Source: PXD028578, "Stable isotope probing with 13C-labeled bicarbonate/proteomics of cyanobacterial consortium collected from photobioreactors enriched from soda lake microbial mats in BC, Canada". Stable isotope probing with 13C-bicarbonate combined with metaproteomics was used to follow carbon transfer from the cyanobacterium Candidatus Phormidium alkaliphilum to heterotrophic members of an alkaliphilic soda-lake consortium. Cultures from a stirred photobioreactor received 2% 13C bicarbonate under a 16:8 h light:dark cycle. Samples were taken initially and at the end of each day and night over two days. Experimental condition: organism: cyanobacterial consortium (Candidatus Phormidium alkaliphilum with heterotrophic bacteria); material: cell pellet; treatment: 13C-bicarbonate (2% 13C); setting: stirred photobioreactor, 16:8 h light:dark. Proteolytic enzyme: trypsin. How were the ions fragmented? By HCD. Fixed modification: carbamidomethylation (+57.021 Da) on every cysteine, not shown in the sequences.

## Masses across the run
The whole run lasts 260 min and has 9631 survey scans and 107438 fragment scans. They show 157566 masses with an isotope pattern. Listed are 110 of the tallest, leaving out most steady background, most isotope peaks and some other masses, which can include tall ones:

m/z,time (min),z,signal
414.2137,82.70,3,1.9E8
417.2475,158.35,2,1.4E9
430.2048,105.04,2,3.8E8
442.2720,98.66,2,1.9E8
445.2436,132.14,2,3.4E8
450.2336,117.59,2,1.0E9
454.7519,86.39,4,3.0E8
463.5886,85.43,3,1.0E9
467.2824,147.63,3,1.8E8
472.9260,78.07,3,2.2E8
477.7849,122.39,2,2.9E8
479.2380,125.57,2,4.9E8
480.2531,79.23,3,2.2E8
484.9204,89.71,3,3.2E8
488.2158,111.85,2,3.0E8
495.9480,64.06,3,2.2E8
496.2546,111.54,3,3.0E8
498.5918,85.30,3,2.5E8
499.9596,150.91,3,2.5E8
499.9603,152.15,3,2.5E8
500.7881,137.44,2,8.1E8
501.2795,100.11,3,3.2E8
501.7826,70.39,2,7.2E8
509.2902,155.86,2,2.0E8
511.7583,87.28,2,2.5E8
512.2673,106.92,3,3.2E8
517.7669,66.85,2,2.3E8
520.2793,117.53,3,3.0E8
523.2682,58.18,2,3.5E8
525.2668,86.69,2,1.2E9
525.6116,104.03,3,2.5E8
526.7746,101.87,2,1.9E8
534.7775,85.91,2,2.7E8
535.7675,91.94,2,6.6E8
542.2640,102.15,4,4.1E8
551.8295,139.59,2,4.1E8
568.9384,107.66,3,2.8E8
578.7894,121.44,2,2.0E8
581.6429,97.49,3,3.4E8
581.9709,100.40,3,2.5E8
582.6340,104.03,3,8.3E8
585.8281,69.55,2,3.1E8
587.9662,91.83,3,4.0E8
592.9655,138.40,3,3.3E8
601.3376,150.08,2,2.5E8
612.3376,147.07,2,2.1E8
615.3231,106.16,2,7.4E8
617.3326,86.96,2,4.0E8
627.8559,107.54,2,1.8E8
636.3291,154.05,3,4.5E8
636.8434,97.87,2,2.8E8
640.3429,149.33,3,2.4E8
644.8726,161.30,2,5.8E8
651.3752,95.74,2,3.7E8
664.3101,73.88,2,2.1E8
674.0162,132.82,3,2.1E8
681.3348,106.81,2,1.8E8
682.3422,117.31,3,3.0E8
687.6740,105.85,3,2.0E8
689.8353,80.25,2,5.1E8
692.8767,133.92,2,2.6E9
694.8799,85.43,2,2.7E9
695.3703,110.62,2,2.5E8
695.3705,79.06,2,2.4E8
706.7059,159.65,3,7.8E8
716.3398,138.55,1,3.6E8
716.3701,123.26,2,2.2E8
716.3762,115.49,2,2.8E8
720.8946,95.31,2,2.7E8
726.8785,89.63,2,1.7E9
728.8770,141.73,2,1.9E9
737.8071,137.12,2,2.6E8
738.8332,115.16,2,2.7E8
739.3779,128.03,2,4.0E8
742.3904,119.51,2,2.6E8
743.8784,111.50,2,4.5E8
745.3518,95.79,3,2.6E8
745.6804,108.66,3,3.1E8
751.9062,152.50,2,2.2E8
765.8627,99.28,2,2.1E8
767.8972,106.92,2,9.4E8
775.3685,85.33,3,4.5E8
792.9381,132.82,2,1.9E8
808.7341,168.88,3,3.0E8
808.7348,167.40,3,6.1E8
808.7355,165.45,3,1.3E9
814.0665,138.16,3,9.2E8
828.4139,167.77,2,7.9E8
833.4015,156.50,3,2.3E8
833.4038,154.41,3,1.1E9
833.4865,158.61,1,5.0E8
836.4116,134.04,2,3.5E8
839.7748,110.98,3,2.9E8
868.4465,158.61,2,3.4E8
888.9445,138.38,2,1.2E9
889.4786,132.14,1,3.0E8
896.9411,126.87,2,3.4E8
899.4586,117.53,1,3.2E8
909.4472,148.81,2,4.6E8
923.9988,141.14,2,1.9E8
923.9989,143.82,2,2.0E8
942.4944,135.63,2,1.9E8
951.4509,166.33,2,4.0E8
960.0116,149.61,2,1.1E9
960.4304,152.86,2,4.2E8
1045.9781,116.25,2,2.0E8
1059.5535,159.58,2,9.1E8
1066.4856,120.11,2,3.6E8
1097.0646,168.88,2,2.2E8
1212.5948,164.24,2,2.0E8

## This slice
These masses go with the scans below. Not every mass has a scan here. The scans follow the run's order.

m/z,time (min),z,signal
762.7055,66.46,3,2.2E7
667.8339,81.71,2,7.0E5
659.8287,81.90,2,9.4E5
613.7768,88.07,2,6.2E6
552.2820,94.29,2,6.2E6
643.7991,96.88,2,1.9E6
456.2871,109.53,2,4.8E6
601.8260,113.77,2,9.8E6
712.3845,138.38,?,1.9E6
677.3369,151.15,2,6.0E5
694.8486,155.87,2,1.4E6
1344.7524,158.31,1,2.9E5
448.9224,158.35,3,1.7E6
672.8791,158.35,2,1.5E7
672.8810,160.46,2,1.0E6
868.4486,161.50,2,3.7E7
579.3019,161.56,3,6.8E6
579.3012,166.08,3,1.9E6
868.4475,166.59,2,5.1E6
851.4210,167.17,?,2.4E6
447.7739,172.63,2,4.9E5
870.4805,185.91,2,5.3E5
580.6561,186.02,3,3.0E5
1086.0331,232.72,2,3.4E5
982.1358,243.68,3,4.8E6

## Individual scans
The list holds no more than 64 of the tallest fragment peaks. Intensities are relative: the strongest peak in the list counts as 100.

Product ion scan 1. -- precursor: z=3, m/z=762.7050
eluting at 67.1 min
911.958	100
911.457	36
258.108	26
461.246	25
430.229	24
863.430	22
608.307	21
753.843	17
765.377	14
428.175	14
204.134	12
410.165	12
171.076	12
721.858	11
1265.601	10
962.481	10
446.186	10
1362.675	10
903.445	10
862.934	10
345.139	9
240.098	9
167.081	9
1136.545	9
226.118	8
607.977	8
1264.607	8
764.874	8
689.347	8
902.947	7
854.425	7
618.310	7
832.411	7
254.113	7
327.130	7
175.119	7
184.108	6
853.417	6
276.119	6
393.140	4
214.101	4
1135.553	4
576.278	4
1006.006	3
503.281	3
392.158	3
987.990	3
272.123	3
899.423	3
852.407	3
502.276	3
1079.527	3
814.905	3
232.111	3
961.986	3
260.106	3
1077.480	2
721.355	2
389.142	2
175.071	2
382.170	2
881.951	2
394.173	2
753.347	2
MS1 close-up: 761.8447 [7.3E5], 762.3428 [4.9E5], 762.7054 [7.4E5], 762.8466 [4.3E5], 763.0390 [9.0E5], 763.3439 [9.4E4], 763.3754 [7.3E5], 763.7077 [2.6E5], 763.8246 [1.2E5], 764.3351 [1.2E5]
Proposed peptides: {"SSTSTPPVSAQSTRPPEDSQAR": "99%"}
Fragment ions: 175.071 = b2; 175.119 = y1; 258.108 = b3-H2O; 276.119 = b3; 345.139 = b4-H2O; 446.186 = b5-H2O; 461.246 = y4; 576.278 = y5; 721.858 = y13^2; 765.377 = y14^2; 814.905 = y15^2; 854.425 = y16-H2O^2; 863.430 = y16^2; 899.423 = y8; 902.947 = y17-H2O^2; 903.445 = y17-NH3^2; 911.958 = y17^2; 962.481 = y18^2; 1006.006 = y19^2

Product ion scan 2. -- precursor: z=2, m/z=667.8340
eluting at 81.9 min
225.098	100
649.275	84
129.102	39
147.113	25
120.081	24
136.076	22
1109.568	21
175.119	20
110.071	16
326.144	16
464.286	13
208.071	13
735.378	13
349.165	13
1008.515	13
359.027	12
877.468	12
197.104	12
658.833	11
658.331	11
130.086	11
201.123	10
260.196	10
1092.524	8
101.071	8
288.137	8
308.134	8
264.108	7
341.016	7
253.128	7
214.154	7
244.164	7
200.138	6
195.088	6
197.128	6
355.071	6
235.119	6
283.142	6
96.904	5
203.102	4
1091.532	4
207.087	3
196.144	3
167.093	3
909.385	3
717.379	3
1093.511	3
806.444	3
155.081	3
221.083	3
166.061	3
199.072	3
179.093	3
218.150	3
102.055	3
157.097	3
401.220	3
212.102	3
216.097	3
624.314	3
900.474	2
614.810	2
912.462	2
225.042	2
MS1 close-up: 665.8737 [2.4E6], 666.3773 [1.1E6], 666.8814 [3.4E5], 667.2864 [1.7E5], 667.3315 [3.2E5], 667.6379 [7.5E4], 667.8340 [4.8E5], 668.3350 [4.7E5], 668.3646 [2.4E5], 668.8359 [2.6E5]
Proposed peptides: {"SHTMAENVGFIK via the M+1 peak": "99%"}
Fragment ions: 102.055 = imm E; 110.071 = imm H; 120.081 = imm F; 129.102 = y1-H2O; 130.086 = y1-NH3; 147.113 = y1; 157.097 = VG internal; 197.104 = a2; 207.087 = b2-H2O; 225.098 = b2; 260.196 = y2; 308.134 = b3-H2O; 326.144 = b3; 464.286 = y4; 614.810 = y11-H2O^2; 658.331 = p-H2O^2; 658.833 = p-H2O^2+i; 806.444 = y7; 877.468 = y8; 909.385 = b9-H2O; 1008.515 = y9; 1109.568 = y10

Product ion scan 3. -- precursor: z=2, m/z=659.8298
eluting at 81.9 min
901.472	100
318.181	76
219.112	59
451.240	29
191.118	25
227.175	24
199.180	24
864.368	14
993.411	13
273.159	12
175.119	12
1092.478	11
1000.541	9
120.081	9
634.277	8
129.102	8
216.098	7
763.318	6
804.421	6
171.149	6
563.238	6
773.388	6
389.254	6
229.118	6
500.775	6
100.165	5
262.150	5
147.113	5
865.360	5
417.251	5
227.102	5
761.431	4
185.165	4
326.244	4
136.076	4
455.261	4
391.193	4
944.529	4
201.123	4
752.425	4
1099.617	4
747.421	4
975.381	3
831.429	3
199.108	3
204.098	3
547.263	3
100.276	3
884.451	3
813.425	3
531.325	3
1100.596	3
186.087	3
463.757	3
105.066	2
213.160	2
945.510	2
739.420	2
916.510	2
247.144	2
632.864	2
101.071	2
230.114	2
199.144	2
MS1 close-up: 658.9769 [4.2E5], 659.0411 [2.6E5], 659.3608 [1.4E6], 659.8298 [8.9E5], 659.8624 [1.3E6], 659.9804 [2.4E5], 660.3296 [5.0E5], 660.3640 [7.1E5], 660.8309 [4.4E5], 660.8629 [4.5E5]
Proposed peptides: {"LLVETEAGDESR": "99%"}
Fragment ions: 175.119 = y1; 199.180 = a2; 227.175 = b2; 262.150 = y2; 326.244 = b3; 391.193 = y3; 563.238 = y5; 634.277 = y6; 763.318 = y7; 864.368 = y8; 993.411 = y9; 1092.478 = y10

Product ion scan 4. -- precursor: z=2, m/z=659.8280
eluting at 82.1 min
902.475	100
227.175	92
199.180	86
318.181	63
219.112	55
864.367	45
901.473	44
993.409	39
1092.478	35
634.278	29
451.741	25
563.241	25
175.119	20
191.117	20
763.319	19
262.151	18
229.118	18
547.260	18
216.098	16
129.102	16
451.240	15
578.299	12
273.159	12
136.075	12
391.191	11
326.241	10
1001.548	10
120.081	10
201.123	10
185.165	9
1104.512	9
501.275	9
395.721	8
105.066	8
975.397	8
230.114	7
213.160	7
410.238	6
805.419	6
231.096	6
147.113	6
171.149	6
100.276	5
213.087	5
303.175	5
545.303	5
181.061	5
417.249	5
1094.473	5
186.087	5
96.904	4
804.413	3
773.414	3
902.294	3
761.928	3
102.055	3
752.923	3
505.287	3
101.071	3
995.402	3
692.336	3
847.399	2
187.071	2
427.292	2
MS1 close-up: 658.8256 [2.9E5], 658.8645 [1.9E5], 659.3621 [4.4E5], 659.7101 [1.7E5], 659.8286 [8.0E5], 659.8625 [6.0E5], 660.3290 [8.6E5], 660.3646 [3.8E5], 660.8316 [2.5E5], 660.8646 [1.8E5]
Same precursor as scan 3 and at about the same time. The peaks in common include that scan's y2, y3, y5, y6, y7, y8, y9 and y10.
Proposed peptides: {"LLVETEAGDESR": "99%"}
Fragment ions: 102.055 = imm E; 175.119 = y1; 185.165 = LV-CO internal; 199.180 = a2; 201.123 = VE-CO internal; 213.087 = ET-H2O internal; 213.160 = LV internal; 227.175 = b2; 229.118 = VE internal; 231.096 = ET internal; 262.151 = y2; 326.241 = b3; 391.191 = y3; 563.241 = y5; 634.278 = y6; 763.319 = y7; 864.367 = y8; 975.397 = y9-H2O; 993.409 = y9; 1092.478 = y10

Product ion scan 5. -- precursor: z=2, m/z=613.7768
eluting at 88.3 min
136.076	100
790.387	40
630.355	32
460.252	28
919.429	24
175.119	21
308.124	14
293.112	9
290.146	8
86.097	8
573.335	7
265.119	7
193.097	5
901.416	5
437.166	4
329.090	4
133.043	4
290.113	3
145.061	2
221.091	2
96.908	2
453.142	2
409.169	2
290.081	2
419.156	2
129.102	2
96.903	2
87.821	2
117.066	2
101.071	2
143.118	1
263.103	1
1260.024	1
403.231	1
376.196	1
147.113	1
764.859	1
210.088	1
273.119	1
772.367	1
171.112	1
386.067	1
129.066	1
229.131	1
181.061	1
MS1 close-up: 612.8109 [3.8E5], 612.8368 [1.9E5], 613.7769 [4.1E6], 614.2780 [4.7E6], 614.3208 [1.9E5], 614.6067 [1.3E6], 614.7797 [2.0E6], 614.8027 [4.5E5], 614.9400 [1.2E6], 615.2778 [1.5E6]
Proposed peptides: {"SGYECGLGIDR": "99%"}
Fragment ions: 86.097 = imm L/I; 117.066 = a2; 133.043 = imm C(cam); 136.076 = imm Y; 143.118 = GL-CO internal; 145.061 = b2; 171.112 = GL internal; 175.119 = y1; 193.097 = GY-CO internal; 221.091 = GY internal; 265.119 = YE-CO internal; 273.119 = y2-NH3; 290.081 = EC internal; 290.113 = b3-H2O; 290.146 = y2; 293.112 = YE internal; 308.124 = b3; 403.231 = y3; 409.169 = a4; 419.156 = b4-H2O; 437.166 = b4; 453.142 = YEC internal; 460.252 = y4; 573.335 = y5; 630.355 = y6; 790.387 = y7; 901.416 = y8-H2O; 919.429 = y8

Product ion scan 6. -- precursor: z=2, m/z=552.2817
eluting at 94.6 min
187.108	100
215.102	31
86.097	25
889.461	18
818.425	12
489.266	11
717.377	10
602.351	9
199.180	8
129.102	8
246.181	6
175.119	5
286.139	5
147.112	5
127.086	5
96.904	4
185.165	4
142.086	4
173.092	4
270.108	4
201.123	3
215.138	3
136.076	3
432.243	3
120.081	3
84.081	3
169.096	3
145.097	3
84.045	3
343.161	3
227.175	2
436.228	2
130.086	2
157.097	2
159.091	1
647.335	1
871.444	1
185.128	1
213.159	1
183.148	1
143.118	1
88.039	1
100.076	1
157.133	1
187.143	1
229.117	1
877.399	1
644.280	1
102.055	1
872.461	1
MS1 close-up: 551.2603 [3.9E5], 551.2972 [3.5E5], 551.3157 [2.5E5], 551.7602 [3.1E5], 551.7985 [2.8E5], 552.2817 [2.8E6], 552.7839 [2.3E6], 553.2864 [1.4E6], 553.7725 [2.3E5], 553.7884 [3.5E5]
Proposed peptides: {"DVATDIGGEVK": "99%"}
Fragment ions: 84.045 = imm E-H2O; 84.081 = imm K-NH3; 86.097 = imm L/I; 88.039 = a1; 102.055 = imm E; 129.102 = y1-H2O; 130.086 = y1-NH3; 145.097 = AT-CO internal; 147.112 = y1; 173.092 = AT internal; 187.108 = a2; 201.123 = DI-CO internal; 215.102 = b2; 229.117 = DI internal; 246.181 = y2; 286.139 = b3; 343.161 = DIGG internal; 432.243 = y4; 436.228 = y9-H2O^2; 489.266 = y5; 602.351 = y6; 717.377 = y7; 818.425 = y8; 871.444 = y9-H2O; 889.461 = y9

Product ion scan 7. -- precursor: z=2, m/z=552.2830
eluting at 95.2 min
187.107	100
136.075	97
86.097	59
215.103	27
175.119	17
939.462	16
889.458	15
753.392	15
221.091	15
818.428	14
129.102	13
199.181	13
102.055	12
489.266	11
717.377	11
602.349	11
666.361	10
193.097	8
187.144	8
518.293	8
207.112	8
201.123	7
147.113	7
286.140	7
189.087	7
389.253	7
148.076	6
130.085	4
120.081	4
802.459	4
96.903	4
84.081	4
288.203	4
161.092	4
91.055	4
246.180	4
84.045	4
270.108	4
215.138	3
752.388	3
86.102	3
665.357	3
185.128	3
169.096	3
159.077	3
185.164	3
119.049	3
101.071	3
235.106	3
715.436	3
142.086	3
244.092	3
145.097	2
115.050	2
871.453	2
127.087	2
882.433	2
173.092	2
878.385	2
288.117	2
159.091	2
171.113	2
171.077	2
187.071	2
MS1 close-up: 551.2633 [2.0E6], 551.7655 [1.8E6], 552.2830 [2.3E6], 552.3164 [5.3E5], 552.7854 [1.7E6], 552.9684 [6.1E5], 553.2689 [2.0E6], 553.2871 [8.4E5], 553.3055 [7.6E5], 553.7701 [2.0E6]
The same precursor as scan 6. Shared peaks include scan 6's b3, y1, y2, y5, y6, y7, y8 and y9.
Proposed peptides: {"DVATDIGGEVK": "99%"}
Fragment ions: 84.045 = imm E-H2O; 84.081 = imm K-NH3; 86.097 = imm L/I; 102.055 = imm E; 115.050 = GG internal; 129.102 = y1-H2O; 130.085 = y1-NH3; 145.097 = AT-CO internal; 147.113 = y1; 159.077 = GE-CO internal; 171.113 = VA internal; 173.092 = AT internal; 187.071 = GE internal; 187.107 = a2; 215.103 = b2; 244.092 = GGE internal; 246.180 = y2; 270.108 = ATD-H2O internal; 286.140 = b3; 288.117 = ATD internal; 489.266 = y5; 602.349 = y6; 717.377 = y7; 818.428 = y8; 871.453 = y9-H2O; 889.458 = y9
Further peaks fit a co-eluting peptide: YGESFETLR/2 at m/z 551.26, with 175.119 = y1; 221.091 = b2; 288.203 = y2; 389.253 = y3; 518.293 = y4; 665.357 = y5; 752.388 = y6

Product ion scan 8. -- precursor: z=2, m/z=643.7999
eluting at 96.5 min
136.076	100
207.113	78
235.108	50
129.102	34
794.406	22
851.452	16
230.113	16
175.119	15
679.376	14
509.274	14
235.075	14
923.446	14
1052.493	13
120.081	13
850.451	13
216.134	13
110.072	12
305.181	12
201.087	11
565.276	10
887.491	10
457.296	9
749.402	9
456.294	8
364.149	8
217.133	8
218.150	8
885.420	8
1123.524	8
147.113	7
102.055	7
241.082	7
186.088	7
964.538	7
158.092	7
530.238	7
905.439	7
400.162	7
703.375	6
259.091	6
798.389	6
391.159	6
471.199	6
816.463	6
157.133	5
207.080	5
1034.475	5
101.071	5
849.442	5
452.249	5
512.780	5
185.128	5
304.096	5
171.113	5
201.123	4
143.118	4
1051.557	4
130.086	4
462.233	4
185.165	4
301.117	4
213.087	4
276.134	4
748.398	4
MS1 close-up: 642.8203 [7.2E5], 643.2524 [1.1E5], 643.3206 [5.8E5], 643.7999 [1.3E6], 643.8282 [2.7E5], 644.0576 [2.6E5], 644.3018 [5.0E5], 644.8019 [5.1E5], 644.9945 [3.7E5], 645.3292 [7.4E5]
Proposed peptides: {"YAEEN(+0.98)GLGFSKA": "99%"}
Fragment ions: 102.055 = imm E; 120.081 = imm F; 136.076 = imm Y; 143.118 = GL-CO internal; 171.113 = GL internal; 201.087 = AE internal; 201.123 = y2-NH3; 207.113 = a2; 216.134 = SK internal; 218.150 = y2; 235.108 = b2; 241.082 = EE-H2O internal; 259.091 = EE internal; 305.181 = y3; 364.149 = b3; 452.249 = y4; 462.233 = y9^2; 509.274 = y5; 679.376 = y7; 794.406 = y8; 905.439 = y9-H2O; 923.446 = y9; 1034.475 = y10-H2O; 1052.493 = y10; 1123.524 = y11

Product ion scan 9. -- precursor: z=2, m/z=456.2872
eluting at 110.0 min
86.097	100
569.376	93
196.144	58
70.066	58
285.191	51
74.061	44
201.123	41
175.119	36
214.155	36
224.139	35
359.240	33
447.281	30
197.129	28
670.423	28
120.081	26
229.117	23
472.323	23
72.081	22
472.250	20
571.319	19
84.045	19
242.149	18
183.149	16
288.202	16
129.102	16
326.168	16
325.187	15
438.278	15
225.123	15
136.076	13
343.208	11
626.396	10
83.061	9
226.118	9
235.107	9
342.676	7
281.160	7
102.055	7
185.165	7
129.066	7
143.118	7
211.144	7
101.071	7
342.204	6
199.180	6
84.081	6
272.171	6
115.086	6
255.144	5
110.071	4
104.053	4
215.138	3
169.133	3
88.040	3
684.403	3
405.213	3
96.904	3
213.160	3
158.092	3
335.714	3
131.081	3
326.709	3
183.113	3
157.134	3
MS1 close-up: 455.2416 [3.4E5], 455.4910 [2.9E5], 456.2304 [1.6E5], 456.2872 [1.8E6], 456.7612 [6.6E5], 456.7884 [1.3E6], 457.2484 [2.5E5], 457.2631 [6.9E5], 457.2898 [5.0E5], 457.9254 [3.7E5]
Proposed peptides: {"QLTPLALR": "99%"}
Fragment ions: 70.066 = imm P; 74.061 = imm T; 84.045 = imm Q-NH3; 86.097 = imm L/I; 101.071 = a1; 158.092 = y1-NH3; 175.119 = y1; 183.149 = PL-CO internal; 197.129 = LT-H2O internal; 211.144 = PL internal; 214.155 = a2; 215.138 = LT internal; 224.139 = b2-H2O; 225.123 = b2-NH3; 242.149 = b2; 285.191 = y5^2; 288.202 = y2; 325.187 = b3-H2O; 326.168 = b3-NH3; 326.709 = y6-H2O^2; 335.714 = y6^2; 359.240 = y3; 447.281 = p-H2O^2; 472.323 = y4; 569.376 = y5; 670.423 = y6

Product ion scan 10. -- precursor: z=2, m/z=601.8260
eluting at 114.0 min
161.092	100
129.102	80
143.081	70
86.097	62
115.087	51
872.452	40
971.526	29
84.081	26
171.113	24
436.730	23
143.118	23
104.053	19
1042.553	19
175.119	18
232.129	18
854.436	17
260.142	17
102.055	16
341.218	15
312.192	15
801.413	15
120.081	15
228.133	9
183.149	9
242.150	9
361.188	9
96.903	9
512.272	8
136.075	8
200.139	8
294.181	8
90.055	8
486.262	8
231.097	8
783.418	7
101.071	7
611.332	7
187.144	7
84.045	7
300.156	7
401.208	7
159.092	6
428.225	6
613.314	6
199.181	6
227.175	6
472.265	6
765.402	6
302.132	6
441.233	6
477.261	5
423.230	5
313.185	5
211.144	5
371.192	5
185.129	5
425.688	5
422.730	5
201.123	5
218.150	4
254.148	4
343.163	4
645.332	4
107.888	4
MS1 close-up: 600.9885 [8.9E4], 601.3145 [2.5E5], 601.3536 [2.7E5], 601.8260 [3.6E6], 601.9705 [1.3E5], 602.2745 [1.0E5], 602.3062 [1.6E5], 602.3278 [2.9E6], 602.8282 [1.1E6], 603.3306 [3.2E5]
Proposed peptides: {"MKTPLTEAVAAA": "99%"}
Fragment ions: 84.045 = imm E-H2O; 84.081 = imm K-NH3; 86.097 = imm L/I; 90.055 = y1; 102.055 = imm E; 104.053 = imm M; 143.081 = y2-H2O; 143.118 = AV-CO internal; 161.092 = y2; 171.113 = AV internal; 183.149 = PL-CO internal; 211.144 = PL internal; 231.097 = TE internal; 232.129 = y3; 242.150 = AVA internal; 260.142 = b2; 294.181 = TPL-H2O internal; 300.156 = EAV internal; 302.132 = TEA internal; 312.192 = TPL internal; 313.185 = y4-H2O; 361.188 = b3; 371.192 = EAVA internal; 401.208 = b7^2; 428.225 = b8-NH3^2; 436.730 = b8^2; 441.233 = PLTE internal; 477.261 = b9-H2O^2; 486.262 = b9^2; 512.272 = PLTEA internal; 783.418 = b7-H2O; 801.413 = b7; 854.436 = b8-H2O; 872.452 = b8; 971.526 = b9; 1042.553 = b10

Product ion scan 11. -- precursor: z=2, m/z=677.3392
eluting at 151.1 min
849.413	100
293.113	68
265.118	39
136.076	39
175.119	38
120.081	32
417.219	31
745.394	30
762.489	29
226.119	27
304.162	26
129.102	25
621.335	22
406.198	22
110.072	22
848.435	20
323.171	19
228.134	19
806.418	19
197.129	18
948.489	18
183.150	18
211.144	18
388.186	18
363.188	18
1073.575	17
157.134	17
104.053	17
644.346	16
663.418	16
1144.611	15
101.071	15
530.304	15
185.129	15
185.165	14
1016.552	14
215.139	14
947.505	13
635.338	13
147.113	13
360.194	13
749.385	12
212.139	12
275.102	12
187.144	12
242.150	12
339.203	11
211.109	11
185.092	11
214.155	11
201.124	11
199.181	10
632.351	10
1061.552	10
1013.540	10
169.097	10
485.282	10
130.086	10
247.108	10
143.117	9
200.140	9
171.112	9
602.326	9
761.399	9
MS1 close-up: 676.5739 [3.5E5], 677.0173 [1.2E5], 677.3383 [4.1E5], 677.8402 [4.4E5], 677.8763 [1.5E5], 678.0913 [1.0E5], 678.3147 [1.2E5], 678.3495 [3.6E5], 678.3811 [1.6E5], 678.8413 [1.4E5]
Proposed peptides: {"EYIVPSVFDER": "99%"}
Fragment ions: 120.081 = imm F; 136.076 = imm Y; 175.119 = y1; 265.118 = a2; 275.102 = b2-H2O; 293.113 = b2; 304.162 = y2; 388.186 = b3-H2O; 406.198 = b3; 602.326 = b5; 849.413 = y7; 948.489 = y8; 1061.552 = y9

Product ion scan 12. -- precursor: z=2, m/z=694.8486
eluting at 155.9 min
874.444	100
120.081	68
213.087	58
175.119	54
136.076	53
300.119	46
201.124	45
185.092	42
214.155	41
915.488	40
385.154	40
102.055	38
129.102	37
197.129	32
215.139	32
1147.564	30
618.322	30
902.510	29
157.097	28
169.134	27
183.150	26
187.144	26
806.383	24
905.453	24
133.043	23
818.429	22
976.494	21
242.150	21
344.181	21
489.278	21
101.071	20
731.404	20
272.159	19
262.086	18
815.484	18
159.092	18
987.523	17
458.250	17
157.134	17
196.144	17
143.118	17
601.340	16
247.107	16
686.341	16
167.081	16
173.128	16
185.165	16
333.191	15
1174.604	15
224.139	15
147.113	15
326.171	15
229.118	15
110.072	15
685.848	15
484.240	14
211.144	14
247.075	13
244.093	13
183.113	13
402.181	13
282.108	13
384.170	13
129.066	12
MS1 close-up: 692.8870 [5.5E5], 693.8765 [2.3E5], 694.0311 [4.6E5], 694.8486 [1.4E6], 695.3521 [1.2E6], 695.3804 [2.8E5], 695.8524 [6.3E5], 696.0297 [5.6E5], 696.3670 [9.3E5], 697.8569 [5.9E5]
Proposed peptides: {"SPDLAVACELWK": "99%"}
Fragment ions: 102.055 = imm E; 129.102 = y1-H2O; 133.043 = imm C(cam); 147.113 = y1; 157.097 = a2; 159.092 = imm W; 167.081 = b2-H2O; 185.092 = b2; 282.108 = b3-H2O; 300.119 = b3; 333.191 = y2; 484.240 = b5; 685.848 = p-H2O^2; 686.341 = p-NH3^2; 806.383 = y6; 905.453 = y7; 976.494 = y8

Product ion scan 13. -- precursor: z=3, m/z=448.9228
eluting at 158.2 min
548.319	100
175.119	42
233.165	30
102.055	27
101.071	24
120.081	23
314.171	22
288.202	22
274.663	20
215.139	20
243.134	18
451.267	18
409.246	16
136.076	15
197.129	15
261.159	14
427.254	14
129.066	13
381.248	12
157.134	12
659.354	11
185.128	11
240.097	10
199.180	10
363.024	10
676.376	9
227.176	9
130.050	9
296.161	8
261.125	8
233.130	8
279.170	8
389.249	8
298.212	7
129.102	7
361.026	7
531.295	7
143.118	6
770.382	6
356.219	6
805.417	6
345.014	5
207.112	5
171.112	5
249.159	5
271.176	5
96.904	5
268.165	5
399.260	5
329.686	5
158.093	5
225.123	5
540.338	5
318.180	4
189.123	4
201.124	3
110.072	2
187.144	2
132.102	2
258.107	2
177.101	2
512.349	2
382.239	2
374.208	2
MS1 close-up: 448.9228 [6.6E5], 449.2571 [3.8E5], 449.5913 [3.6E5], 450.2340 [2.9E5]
Proposed peptides: {"ELALLEQPYIR": "99%"}
Fragment ions: 101.071 = imm Q; 102.055 = a1; 136.076 = imm Y; 157.134 = LA-CO internal; 158.093 = y1-NH3; 175.119 = y1; 185.128 = LA internal; 199.180 = LL-CO internal; 215.139 = a2; 225.123 = b2-H2O; 227.176 = LL internal; 233.130 = PY-CO internal; 240.097 = EQ-H2O internal; 243.134 = b2; 258.107 = EQ internal; 261.125 = PY internal; 271.176 = y2-NH3; 274.663 = y4^2; 288.202 = y2; 296.161 = b3-H2O; 298.212 = LAL internal; 314.171 = b3; 356.219 = LLE internal; 374.208 = PYI internal; 399.260 = a4; 409.246 = b4-H2O; 427.254 = b4; 451.267 = y3; 531.295 = y4-NH3; 540.338 = b5; 548.319 = y4; 659.354 = y5-NH3; 676.376 = y5; 805.417 = y6

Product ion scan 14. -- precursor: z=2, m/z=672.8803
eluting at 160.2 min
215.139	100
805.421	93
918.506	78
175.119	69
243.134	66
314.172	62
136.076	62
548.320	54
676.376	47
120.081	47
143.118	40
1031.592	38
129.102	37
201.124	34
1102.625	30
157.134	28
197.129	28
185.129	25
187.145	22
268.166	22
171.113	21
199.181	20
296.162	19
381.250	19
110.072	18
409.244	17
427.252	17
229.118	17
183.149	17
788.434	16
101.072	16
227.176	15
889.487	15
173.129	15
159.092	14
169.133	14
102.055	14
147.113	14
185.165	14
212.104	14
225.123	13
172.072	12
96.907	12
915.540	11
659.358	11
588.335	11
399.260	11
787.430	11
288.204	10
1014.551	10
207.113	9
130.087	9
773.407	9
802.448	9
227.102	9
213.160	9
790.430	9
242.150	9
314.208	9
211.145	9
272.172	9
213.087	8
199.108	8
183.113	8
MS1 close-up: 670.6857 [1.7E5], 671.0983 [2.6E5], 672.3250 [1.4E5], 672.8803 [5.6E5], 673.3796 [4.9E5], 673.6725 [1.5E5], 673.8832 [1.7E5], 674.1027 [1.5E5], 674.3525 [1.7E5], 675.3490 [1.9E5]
Same neutral mass as scan 13, at another charge, but 2 min later. Recurring here: that scan's b2, b3, b4, y1, y2, y4, y5 and y6.
Proposed peptides: {"ELALLEQPYIR": "99%"}
Fragment ions: 101.072 = imm Q; 102.055 = a1; 136.076 = imm Y; 157.134 = LA-CO internal; 175.119 = y1; 185.129 = LA internal; 199.181 = LL-CO internal; 215.139 = a2; 225.123 = b2-H2O; 227.176 = LL internal; 243.134 = b2; 288.204 = y2; 296.162 = b3-H2O; 314.172 = b3; 399.260 = a4; 409.244 = b4-H2O; 427.252 = b4; 548.320 = y4; 659.358 = y5-NH3; 676.376 = y5; 805.421 = y6; 918.506 = y7; 1031.592 = y8; 1102.625 = y9

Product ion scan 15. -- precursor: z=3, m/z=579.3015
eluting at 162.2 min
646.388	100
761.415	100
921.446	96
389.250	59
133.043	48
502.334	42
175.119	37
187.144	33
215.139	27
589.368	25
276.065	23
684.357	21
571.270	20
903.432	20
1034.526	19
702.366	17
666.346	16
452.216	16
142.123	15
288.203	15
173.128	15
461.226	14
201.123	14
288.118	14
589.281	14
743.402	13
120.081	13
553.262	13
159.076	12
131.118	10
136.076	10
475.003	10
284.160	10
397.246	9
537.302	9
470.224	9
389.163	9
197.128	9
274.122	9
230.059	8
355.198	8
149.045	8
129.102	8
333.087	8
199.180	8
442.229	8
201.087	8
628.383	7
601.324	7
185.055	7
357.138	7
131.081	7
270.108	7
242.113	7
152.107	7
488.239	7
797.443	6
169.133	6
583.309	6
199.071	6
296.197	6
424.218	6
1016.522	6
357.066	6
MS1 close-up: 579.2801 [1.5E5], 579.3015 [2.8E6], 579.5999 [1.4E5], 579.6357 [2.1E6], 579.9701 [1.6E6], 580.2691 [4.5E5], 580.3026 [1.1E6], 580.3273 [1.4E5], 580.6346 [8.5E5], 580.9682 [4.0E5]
Proposed peptides: {"LTSAESLLCDGSITLR": "99%"}
Fragment ions: 131.081 = SA-CO internal; 133.043 = imm C(cam); 159.076 = SA internal; 173.128 = SL-CO internal; 175.119 = y1; 187.144 = a2; 197.128 = b2-H2O; 201.087 = AE internal; 201.123 = SL internal; 215.139 = b2; 270.108 = SAE-H2O internal; 274.122 = LC internal; 276.065 = CD internal; 284.160 = b3-H2O; 288.118 = SAE internal; 288.203 = y2; 333.087 = CDG internal; 355.198 = b4-H2O; 389.163 = TSAE internal; 389.250 = y3; 461.226 = y8^2; 502.334 = y4; 571.270 = b6-H2O; 589.281 = b6; 589.368 = y5; 628.383 = y6-H2O; 646.388 = y6; 684.357 = b7-H2O; 702.366 = b7; 743.402 = y7-H2O; 761.415 = y7; 797.443 = b8-H2O; 903.432 = y8-H2O; 921.446 = y8; 1016.522 = y9-H2O; 1034.526 = y9

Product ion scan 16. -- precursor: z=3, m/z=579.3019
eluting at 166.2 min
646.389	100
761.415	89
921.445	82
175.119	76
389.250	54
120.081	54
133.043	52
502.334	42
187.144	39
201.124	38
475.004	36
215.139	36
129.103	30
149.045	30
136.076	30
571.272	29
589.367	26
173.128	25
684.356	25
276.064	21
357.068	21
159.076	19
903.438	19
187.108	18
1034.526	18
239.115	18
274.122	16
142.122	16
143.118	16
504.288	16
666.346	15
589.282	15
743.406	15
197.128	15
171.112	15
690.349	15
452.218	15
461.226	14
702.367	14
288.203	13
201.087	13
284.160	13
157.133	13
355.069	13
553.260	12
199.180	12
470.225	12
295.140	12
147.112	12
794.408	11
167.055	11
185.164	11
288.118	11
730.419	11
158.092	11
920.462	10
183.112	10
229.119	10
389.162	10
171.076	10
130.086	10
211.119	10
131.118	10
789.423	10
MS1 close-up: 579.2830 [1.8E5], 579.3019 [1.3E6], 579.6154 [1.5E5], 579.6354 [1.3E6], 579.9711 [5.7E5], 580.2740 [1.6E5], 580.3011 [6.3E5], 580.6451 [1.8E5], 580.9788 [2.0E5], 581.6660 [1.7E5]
The same precursor as scan 15, but 4 min later. Shared peaks include scan 15's y3, y4, y5, y6, y7, y8, y8^2 and y9.
Proposed peptides: {"LTSAESLLCDGSITLR": "99%"}
Fragment ions: 133.043 = imm C(cam); 158.092 = y1-NH3; 159.076 = SA internal; 173.128 = SL-CO internal; 175.119 = y1; 183.112 = SL-H2O internal; 187.144 = a2; 197.128 = b2-H2O; 201.087 = AE internal; 201.124 = SL internal; 215.139 = b2; 274.122 = LC internal; 276.064 = CD internal; 284.160 = b3-H2O; 288.118 = SAE internal; 288.203 = y2; 389.250 = y3; 452.218 = y8-H2O^2; 461.226 = y8^2; 502.334 = y4; 571.272 = b6-H2O; 589.282 = b6; 589.367 = y5; 646.389 = y6; 684.356 = b7-H2O; 702.367 = b7; 743.406 = y7-H2O; 761.415 = y7; 903.438 = y8-H2O; 921.445 = y8; 1034.526 = y9

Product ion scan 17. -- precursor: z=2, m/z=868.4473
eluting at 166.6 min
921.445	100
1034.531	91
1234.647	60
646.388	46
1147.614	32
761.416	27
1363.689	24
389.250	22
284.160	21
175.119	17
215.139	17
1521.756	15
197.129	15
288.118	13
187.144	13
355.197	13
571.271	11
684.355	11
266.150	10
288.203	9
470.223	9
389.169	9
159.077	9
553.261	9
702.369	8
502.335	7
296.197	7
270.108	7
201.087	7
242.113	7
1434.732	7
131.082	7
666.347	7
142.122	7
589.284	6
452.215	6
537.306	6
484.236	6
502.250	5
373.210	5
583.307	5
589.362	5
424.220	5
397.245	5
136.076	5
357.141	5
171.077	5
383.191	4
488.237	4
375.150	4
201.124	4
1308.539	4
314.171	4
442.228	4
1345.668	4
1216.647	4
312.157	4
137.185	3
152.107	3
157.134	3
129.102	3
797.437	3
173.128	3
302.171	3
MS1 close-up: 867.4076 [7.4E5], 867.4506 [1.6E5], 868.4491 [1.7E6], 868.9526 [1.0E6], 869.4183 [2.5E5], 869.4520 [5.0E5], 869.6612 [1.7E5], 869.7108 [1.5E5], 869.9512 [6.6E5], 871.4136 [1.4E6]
Same neutral mass as scan 15, at another charge, but 4 min later. Recurring here: scan 15's y2, y3, y4, y5, y6, y7, y8 and y9.
Proposed peptides: {"LTSAESLLCDGSITLR": "99%"}
Fragment ions: 131.082 = SA-CO internal; 159.077 = SA internal; 173.128 = SL-CO internal; 175.119 = y1; 187.144 = a2; 197.129 = b2-H2O; 201.087 = AE internal; 201.124 = SL internal; 215.139 = b2; 270.108 = SAE-H2O internal; 284.160 = b3-H2O; 288.118 = SAE internal; 288.203 = y2; 302.171 = b3; 355.197 = b4-H2O; 373.210 = b4; 375.150 = SAES internal; 389.169 = TSAE internal; 389.250 = y3; 484.236 = b5-H2O; 502.250 = b5; 502.335 = y4; 571.271 = b6-H2O; 589.284 = b6; 589.362 = y5; 646.388 = y6; 684.355 = b7-H2O; 702.369 = b7; 761.416 = y7; 797.437 = b8-H2O; 921.445 = y8; 1034.531 = y9; 1147.614 = y10; 1216.647 = y11-H2O; 1234.647 = y11; 1345.668 = y12-H2O; 1363.689 = y12; 1434.732 = y13; 1521.756 = y14

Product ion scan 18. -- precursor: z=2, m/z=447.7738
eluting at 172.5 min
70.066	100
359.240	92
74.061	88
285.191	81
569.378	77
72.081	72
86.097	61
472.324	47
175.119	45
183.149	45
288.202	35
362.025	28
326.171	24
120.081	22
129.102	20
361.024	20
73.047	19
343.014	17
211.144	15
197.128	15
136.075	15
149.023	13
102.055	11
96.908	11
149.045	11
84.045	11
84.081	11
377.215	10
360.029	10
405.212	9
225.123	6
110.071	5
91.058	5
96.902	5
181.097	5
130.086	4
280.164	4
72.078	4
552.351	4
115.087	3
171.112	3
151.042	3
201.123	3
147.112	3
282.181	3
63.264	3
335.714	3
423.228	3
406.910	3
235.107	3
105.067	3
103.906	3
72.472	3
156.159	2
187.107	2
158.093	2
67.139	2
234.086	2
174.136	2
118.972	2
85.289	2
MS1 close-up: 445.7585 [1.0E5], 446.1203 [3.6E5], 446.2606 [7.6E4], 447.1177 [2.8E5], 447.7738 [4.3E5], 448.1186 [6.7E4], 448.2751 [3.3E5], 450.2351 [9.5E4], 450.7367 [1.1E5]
Against scan 9, the neutral mass is about 17.03 Da lighter. Recurring here: scan 9's y1, y2, y3, y4, y5, y5^2 and y6^2. Moved by the same mass: that scan's b2 to 225.123.
Proposed peptides: {"(-17.03)-QLTPLALR": "99%"}
Fragment ions: 70.066 = imm P; 74.061 = imm T; 84.045 = a1; 86.097 = imm L/I; 158.093 = y1-NH3; 175.119 = y1; 183.149 = PL-CO internal; 197.128 = a2; 211.144 = PL internal; 225.123 = b2; 282.181 = PLA internal; 285.191 = y5^2; 288.202 = y2; 326.171 = b3; 335.714 = y6^2; 359.240 = y3; 405.212 = b4-H2O; 423.228 = b4; 472.324 = y4; 552.351 = y5-NH3; 569.378 = y5

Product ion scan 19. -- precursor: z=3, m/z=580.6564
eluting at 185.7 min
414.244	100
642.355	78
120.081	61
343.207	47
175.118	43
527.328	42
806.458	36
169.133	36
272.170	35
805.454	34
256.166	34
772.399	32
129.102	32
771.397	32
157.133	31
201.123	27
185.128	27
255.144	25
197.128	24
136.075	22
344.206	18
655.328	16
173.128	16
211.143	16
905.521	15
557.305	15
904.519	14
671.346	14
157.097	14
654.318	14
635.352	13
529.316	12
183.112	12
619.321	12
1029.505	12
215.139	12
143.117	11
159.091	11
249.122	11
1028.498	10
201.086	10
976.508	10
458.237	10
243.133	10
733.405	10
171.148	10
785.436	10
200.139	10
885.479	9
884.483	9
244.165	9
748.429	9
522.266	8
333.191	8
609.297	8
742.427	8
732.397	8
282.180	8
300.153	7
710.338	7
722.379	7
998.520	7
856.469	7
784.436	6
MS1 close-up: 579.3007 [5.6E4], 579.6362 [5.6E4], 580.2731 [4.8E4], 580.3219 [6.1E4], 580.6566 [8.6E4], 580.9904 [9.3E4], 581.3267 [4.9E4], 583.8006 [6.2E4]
Proposed peptides: {"IAPVFGGVNLEDIAAPR via the M+1 peak": "99%"}
Fragment ions: 120.081 = imm F; 129.102 = GV-CO internal; 157.097 = GV internal; 157.133 = a2; 169.133 = PV-CO internal; 175.118 = y1; 185.128 = b2; 197.128 = PV internal; 215.139 = LE-CO internal; 243.133 = LE internal; 255.144 = y2-NH3; 256.166 = IAA internal; 272.170 = y2; 282.180 = b3; 300.153 = DIA internal; 343.207 = y3; 414.244 = y4; 458.237 = PVFGG internal; 527.328 = y5; 557.305 = PVFGGV internal; 642.355 = b7; 671.346 = y13-NH3^2; 771.397 = y7; 772.399 = y7+i; 884.483 = y8; 885.479 = y8+i; 998.520 = y9

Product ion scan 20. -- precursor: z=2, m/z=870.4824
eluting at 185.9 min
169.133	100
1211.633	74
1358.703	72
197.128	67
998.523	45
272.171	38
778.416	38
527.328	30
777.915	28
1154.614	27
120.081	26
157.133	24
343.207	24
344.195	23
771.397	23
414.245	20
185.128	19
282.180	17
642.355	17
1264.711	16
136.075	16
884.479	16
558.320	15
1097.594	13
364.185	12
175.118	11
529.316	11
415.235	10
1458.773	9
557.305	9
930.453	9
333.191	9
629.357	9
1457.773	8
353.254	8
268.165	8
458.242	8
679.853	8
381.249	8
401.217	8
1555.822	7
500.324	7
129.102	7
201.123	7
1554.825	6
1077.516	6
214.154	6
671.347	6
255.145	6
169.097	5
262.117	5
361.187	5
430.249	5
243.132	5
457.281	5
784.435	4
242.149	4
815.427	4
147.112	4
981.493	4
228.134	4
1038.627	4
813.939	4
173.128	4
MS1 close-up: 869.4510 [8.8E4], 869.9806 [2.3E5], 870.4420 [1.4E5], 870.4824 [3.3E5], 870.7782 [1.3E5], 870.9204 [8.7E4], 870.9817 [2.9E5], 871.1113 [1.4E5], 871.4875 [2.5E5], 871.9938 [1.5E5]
Proposed peptides: {"IAPVFGGVNLEDIAAPR via the M+1 peak": "99%"}
Fragment ions: 120.081 = imm F; 157.133 = a2; 169.097 = AP internal; 169.133 = PV-CO internal; 175.118 = y1; 185.128 = b2; 197.128 = PV internal; 228.134 = NL internal; 243.132 = LE internal; 255.145 = y2-NH3; 262.117 = FGG internal; 268.165 = APV internal; 272.171 = y2; 282.180 = b3; 343.207 = y3; 344.195 = PVF internal; 353.254 = a4; 361.187 = VFGG internal; 381.249 = b4; 401.217 = PVFG internal; 414.245 = y4; 415.235 = APVF internal; 527.328 = y5; 557.305 = PVFGGV internal; 642.355 = b7; 671.347 = y13-NH3^2; 679.853 = y13^2; 771.397 = y7; 777.915 = y15^2; 778.416 = y15^2+i; 884.479 = y8; 981.493 = y9-NH3; 998.523 = y9; 1097.594 = b11; 1154.614 = y11; 1211.633 = y12; 1358.703 = y13; 1457.773 = y14; 1458.773 = y14+i; 1554.825 = y15; 1555.822 = y15+i

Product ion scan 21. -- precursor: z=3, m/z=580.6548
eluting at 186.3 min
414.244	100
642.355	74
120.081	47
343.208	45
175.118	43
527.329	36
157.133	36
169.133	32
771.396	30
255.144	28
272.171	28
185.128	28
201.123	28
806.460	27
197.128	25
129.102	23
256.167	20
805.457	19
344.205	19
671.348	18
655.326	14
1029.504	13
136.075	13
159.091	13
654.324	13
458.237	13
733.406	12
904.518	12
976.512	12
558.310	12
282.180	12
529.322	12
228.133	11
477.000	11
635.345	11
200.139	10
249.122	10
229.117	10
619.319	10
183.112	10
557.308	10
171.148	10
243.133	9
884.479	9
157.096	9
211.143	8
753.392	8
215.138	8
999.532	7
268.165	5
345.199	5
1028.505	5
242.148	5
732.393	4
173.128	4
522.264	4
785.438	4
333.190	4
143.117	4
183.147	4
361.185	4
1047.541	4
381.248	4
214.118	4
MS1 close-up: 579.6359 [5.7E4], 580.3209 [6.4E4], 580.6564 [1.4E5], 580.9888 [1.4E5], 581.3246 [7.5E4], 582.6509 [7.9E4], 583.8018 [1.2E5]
Proposed peptides: {"IAPVFGGVNLEDIAAPR via the M+1 peak": "98%"}
Fragment ions: 120.081 = imm F; 129.102 = GV-CO internal; 157.096 = GV internal; 157.133 = a2; 169.133 = PV-CO internal; 175.118 = y1; 185.128 = b2; 197.128 = PV internal; 200.139 = NL-CO internal; 201.123 = DI-CO internal; 214.118 = VN internal; 215.138 = LE-CO internal; 228.133 = NL internal; 229.117 = DI internal; 243.133 = LE internal; 255.144 = y2-NH3; 256.167 = IAA internal; 268.165 = APV internal; 272.171 = y2; 282.180 = b3; 343.208 = y3; 361.185 = VFGG internal; 381.248 = b4; 414.244 = y4; 458.237 = PVFGG internal; 527.329 = y5; 557.308 = PVFGGV internal; 558.310 = PVFGGV internal+i; 642.355 = b7; 753.392 = y7-H2O; 771.396 = y7; 884.479 = y8

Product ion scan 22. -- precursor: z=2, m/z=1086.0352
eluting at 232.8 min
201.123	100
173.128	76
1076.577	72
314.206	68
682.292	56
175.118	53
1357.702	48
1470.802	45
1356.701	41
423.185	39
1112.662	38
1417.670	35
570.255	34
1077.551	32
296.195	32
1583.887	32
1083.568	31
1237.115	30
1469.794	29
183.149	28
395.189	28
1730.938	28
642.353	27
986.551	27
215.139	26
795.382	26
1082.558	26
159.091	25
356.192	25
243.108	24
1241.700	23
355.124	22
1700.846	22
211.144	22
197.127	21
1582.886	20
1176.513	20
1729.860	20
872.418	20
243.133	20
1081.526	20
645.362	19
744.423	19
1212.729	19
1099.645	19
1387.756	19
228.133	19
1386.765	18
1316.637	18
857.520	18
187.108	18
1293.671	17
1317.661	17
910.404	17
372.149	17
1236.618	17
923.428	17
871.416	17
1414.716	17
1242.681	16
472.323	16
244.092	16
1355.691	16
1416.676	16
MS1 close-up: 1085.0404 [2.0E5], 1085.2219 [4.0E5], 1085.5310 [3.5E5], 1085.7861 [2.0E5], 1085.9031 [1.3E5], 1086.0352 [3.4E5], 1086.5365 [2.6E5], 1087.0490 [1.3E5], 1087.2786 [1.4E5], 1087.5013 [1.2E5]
Proposed peptides: {"QDQVDDEELLELVELEVR": "99%"}
Fragment ions: 175.118 = y1; 244.092 = b2; 355.124 = b3-NH3; 372.149 = b3; 645.362 = y5; 744.423 = y6; 857.520 = y7; 986.551 = y8; 1099.645 = y9; 1212.729 = y10; 1470.802 = y12; 1700.846 = y14

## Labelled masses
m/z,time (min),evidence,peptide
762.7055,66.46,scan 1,SSTSTPPVSAQSTRPPEDSQAR
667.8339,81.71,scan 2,SHTMAENVGFIK via the M+1 peak
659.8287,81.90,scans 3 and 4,LLVETEAGDESR
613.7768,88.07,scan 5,SGYECGLGIDR
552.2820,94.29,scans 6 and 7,DVATDIGGEVK
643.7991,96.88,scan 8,YAEEN(+0.98)GLGFSKA
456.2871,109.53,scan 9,QLTPLALR
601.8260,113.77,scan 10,MKTPLTEAVAAA
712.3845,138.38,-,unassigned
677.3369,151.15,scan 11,EYIVPSVFDER
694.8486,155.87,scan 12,SPDLAVACELWK
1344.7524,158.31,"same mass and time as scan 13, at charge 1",ELALLEQPYIR
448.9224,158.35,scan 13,ELALLEQPYIR
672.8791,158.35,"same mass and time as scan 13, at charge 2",ELALLEQPYIR
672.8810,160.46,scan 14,ELALLEQPYIR
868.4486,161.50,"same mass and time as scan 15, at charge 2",LTSAESLLCDGSITLR
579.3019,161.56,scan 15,LTSAESLLCDGSITLR
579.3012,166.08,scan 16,LTSAESLLCDGSITLR
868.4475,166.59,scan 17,LTSAESLLCDGSITLR
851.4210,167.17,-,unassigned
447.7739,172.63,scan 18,(-17.03)-QLTPLALR
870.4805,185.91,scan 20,IAPVFGGVNLEDIAAPR via the M+1 peak
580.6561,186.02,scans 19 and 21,IAPVFGGVNLEDIAAPR via the M+1 peak
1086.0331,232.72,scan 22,QDQVDDEELLELVELEVR
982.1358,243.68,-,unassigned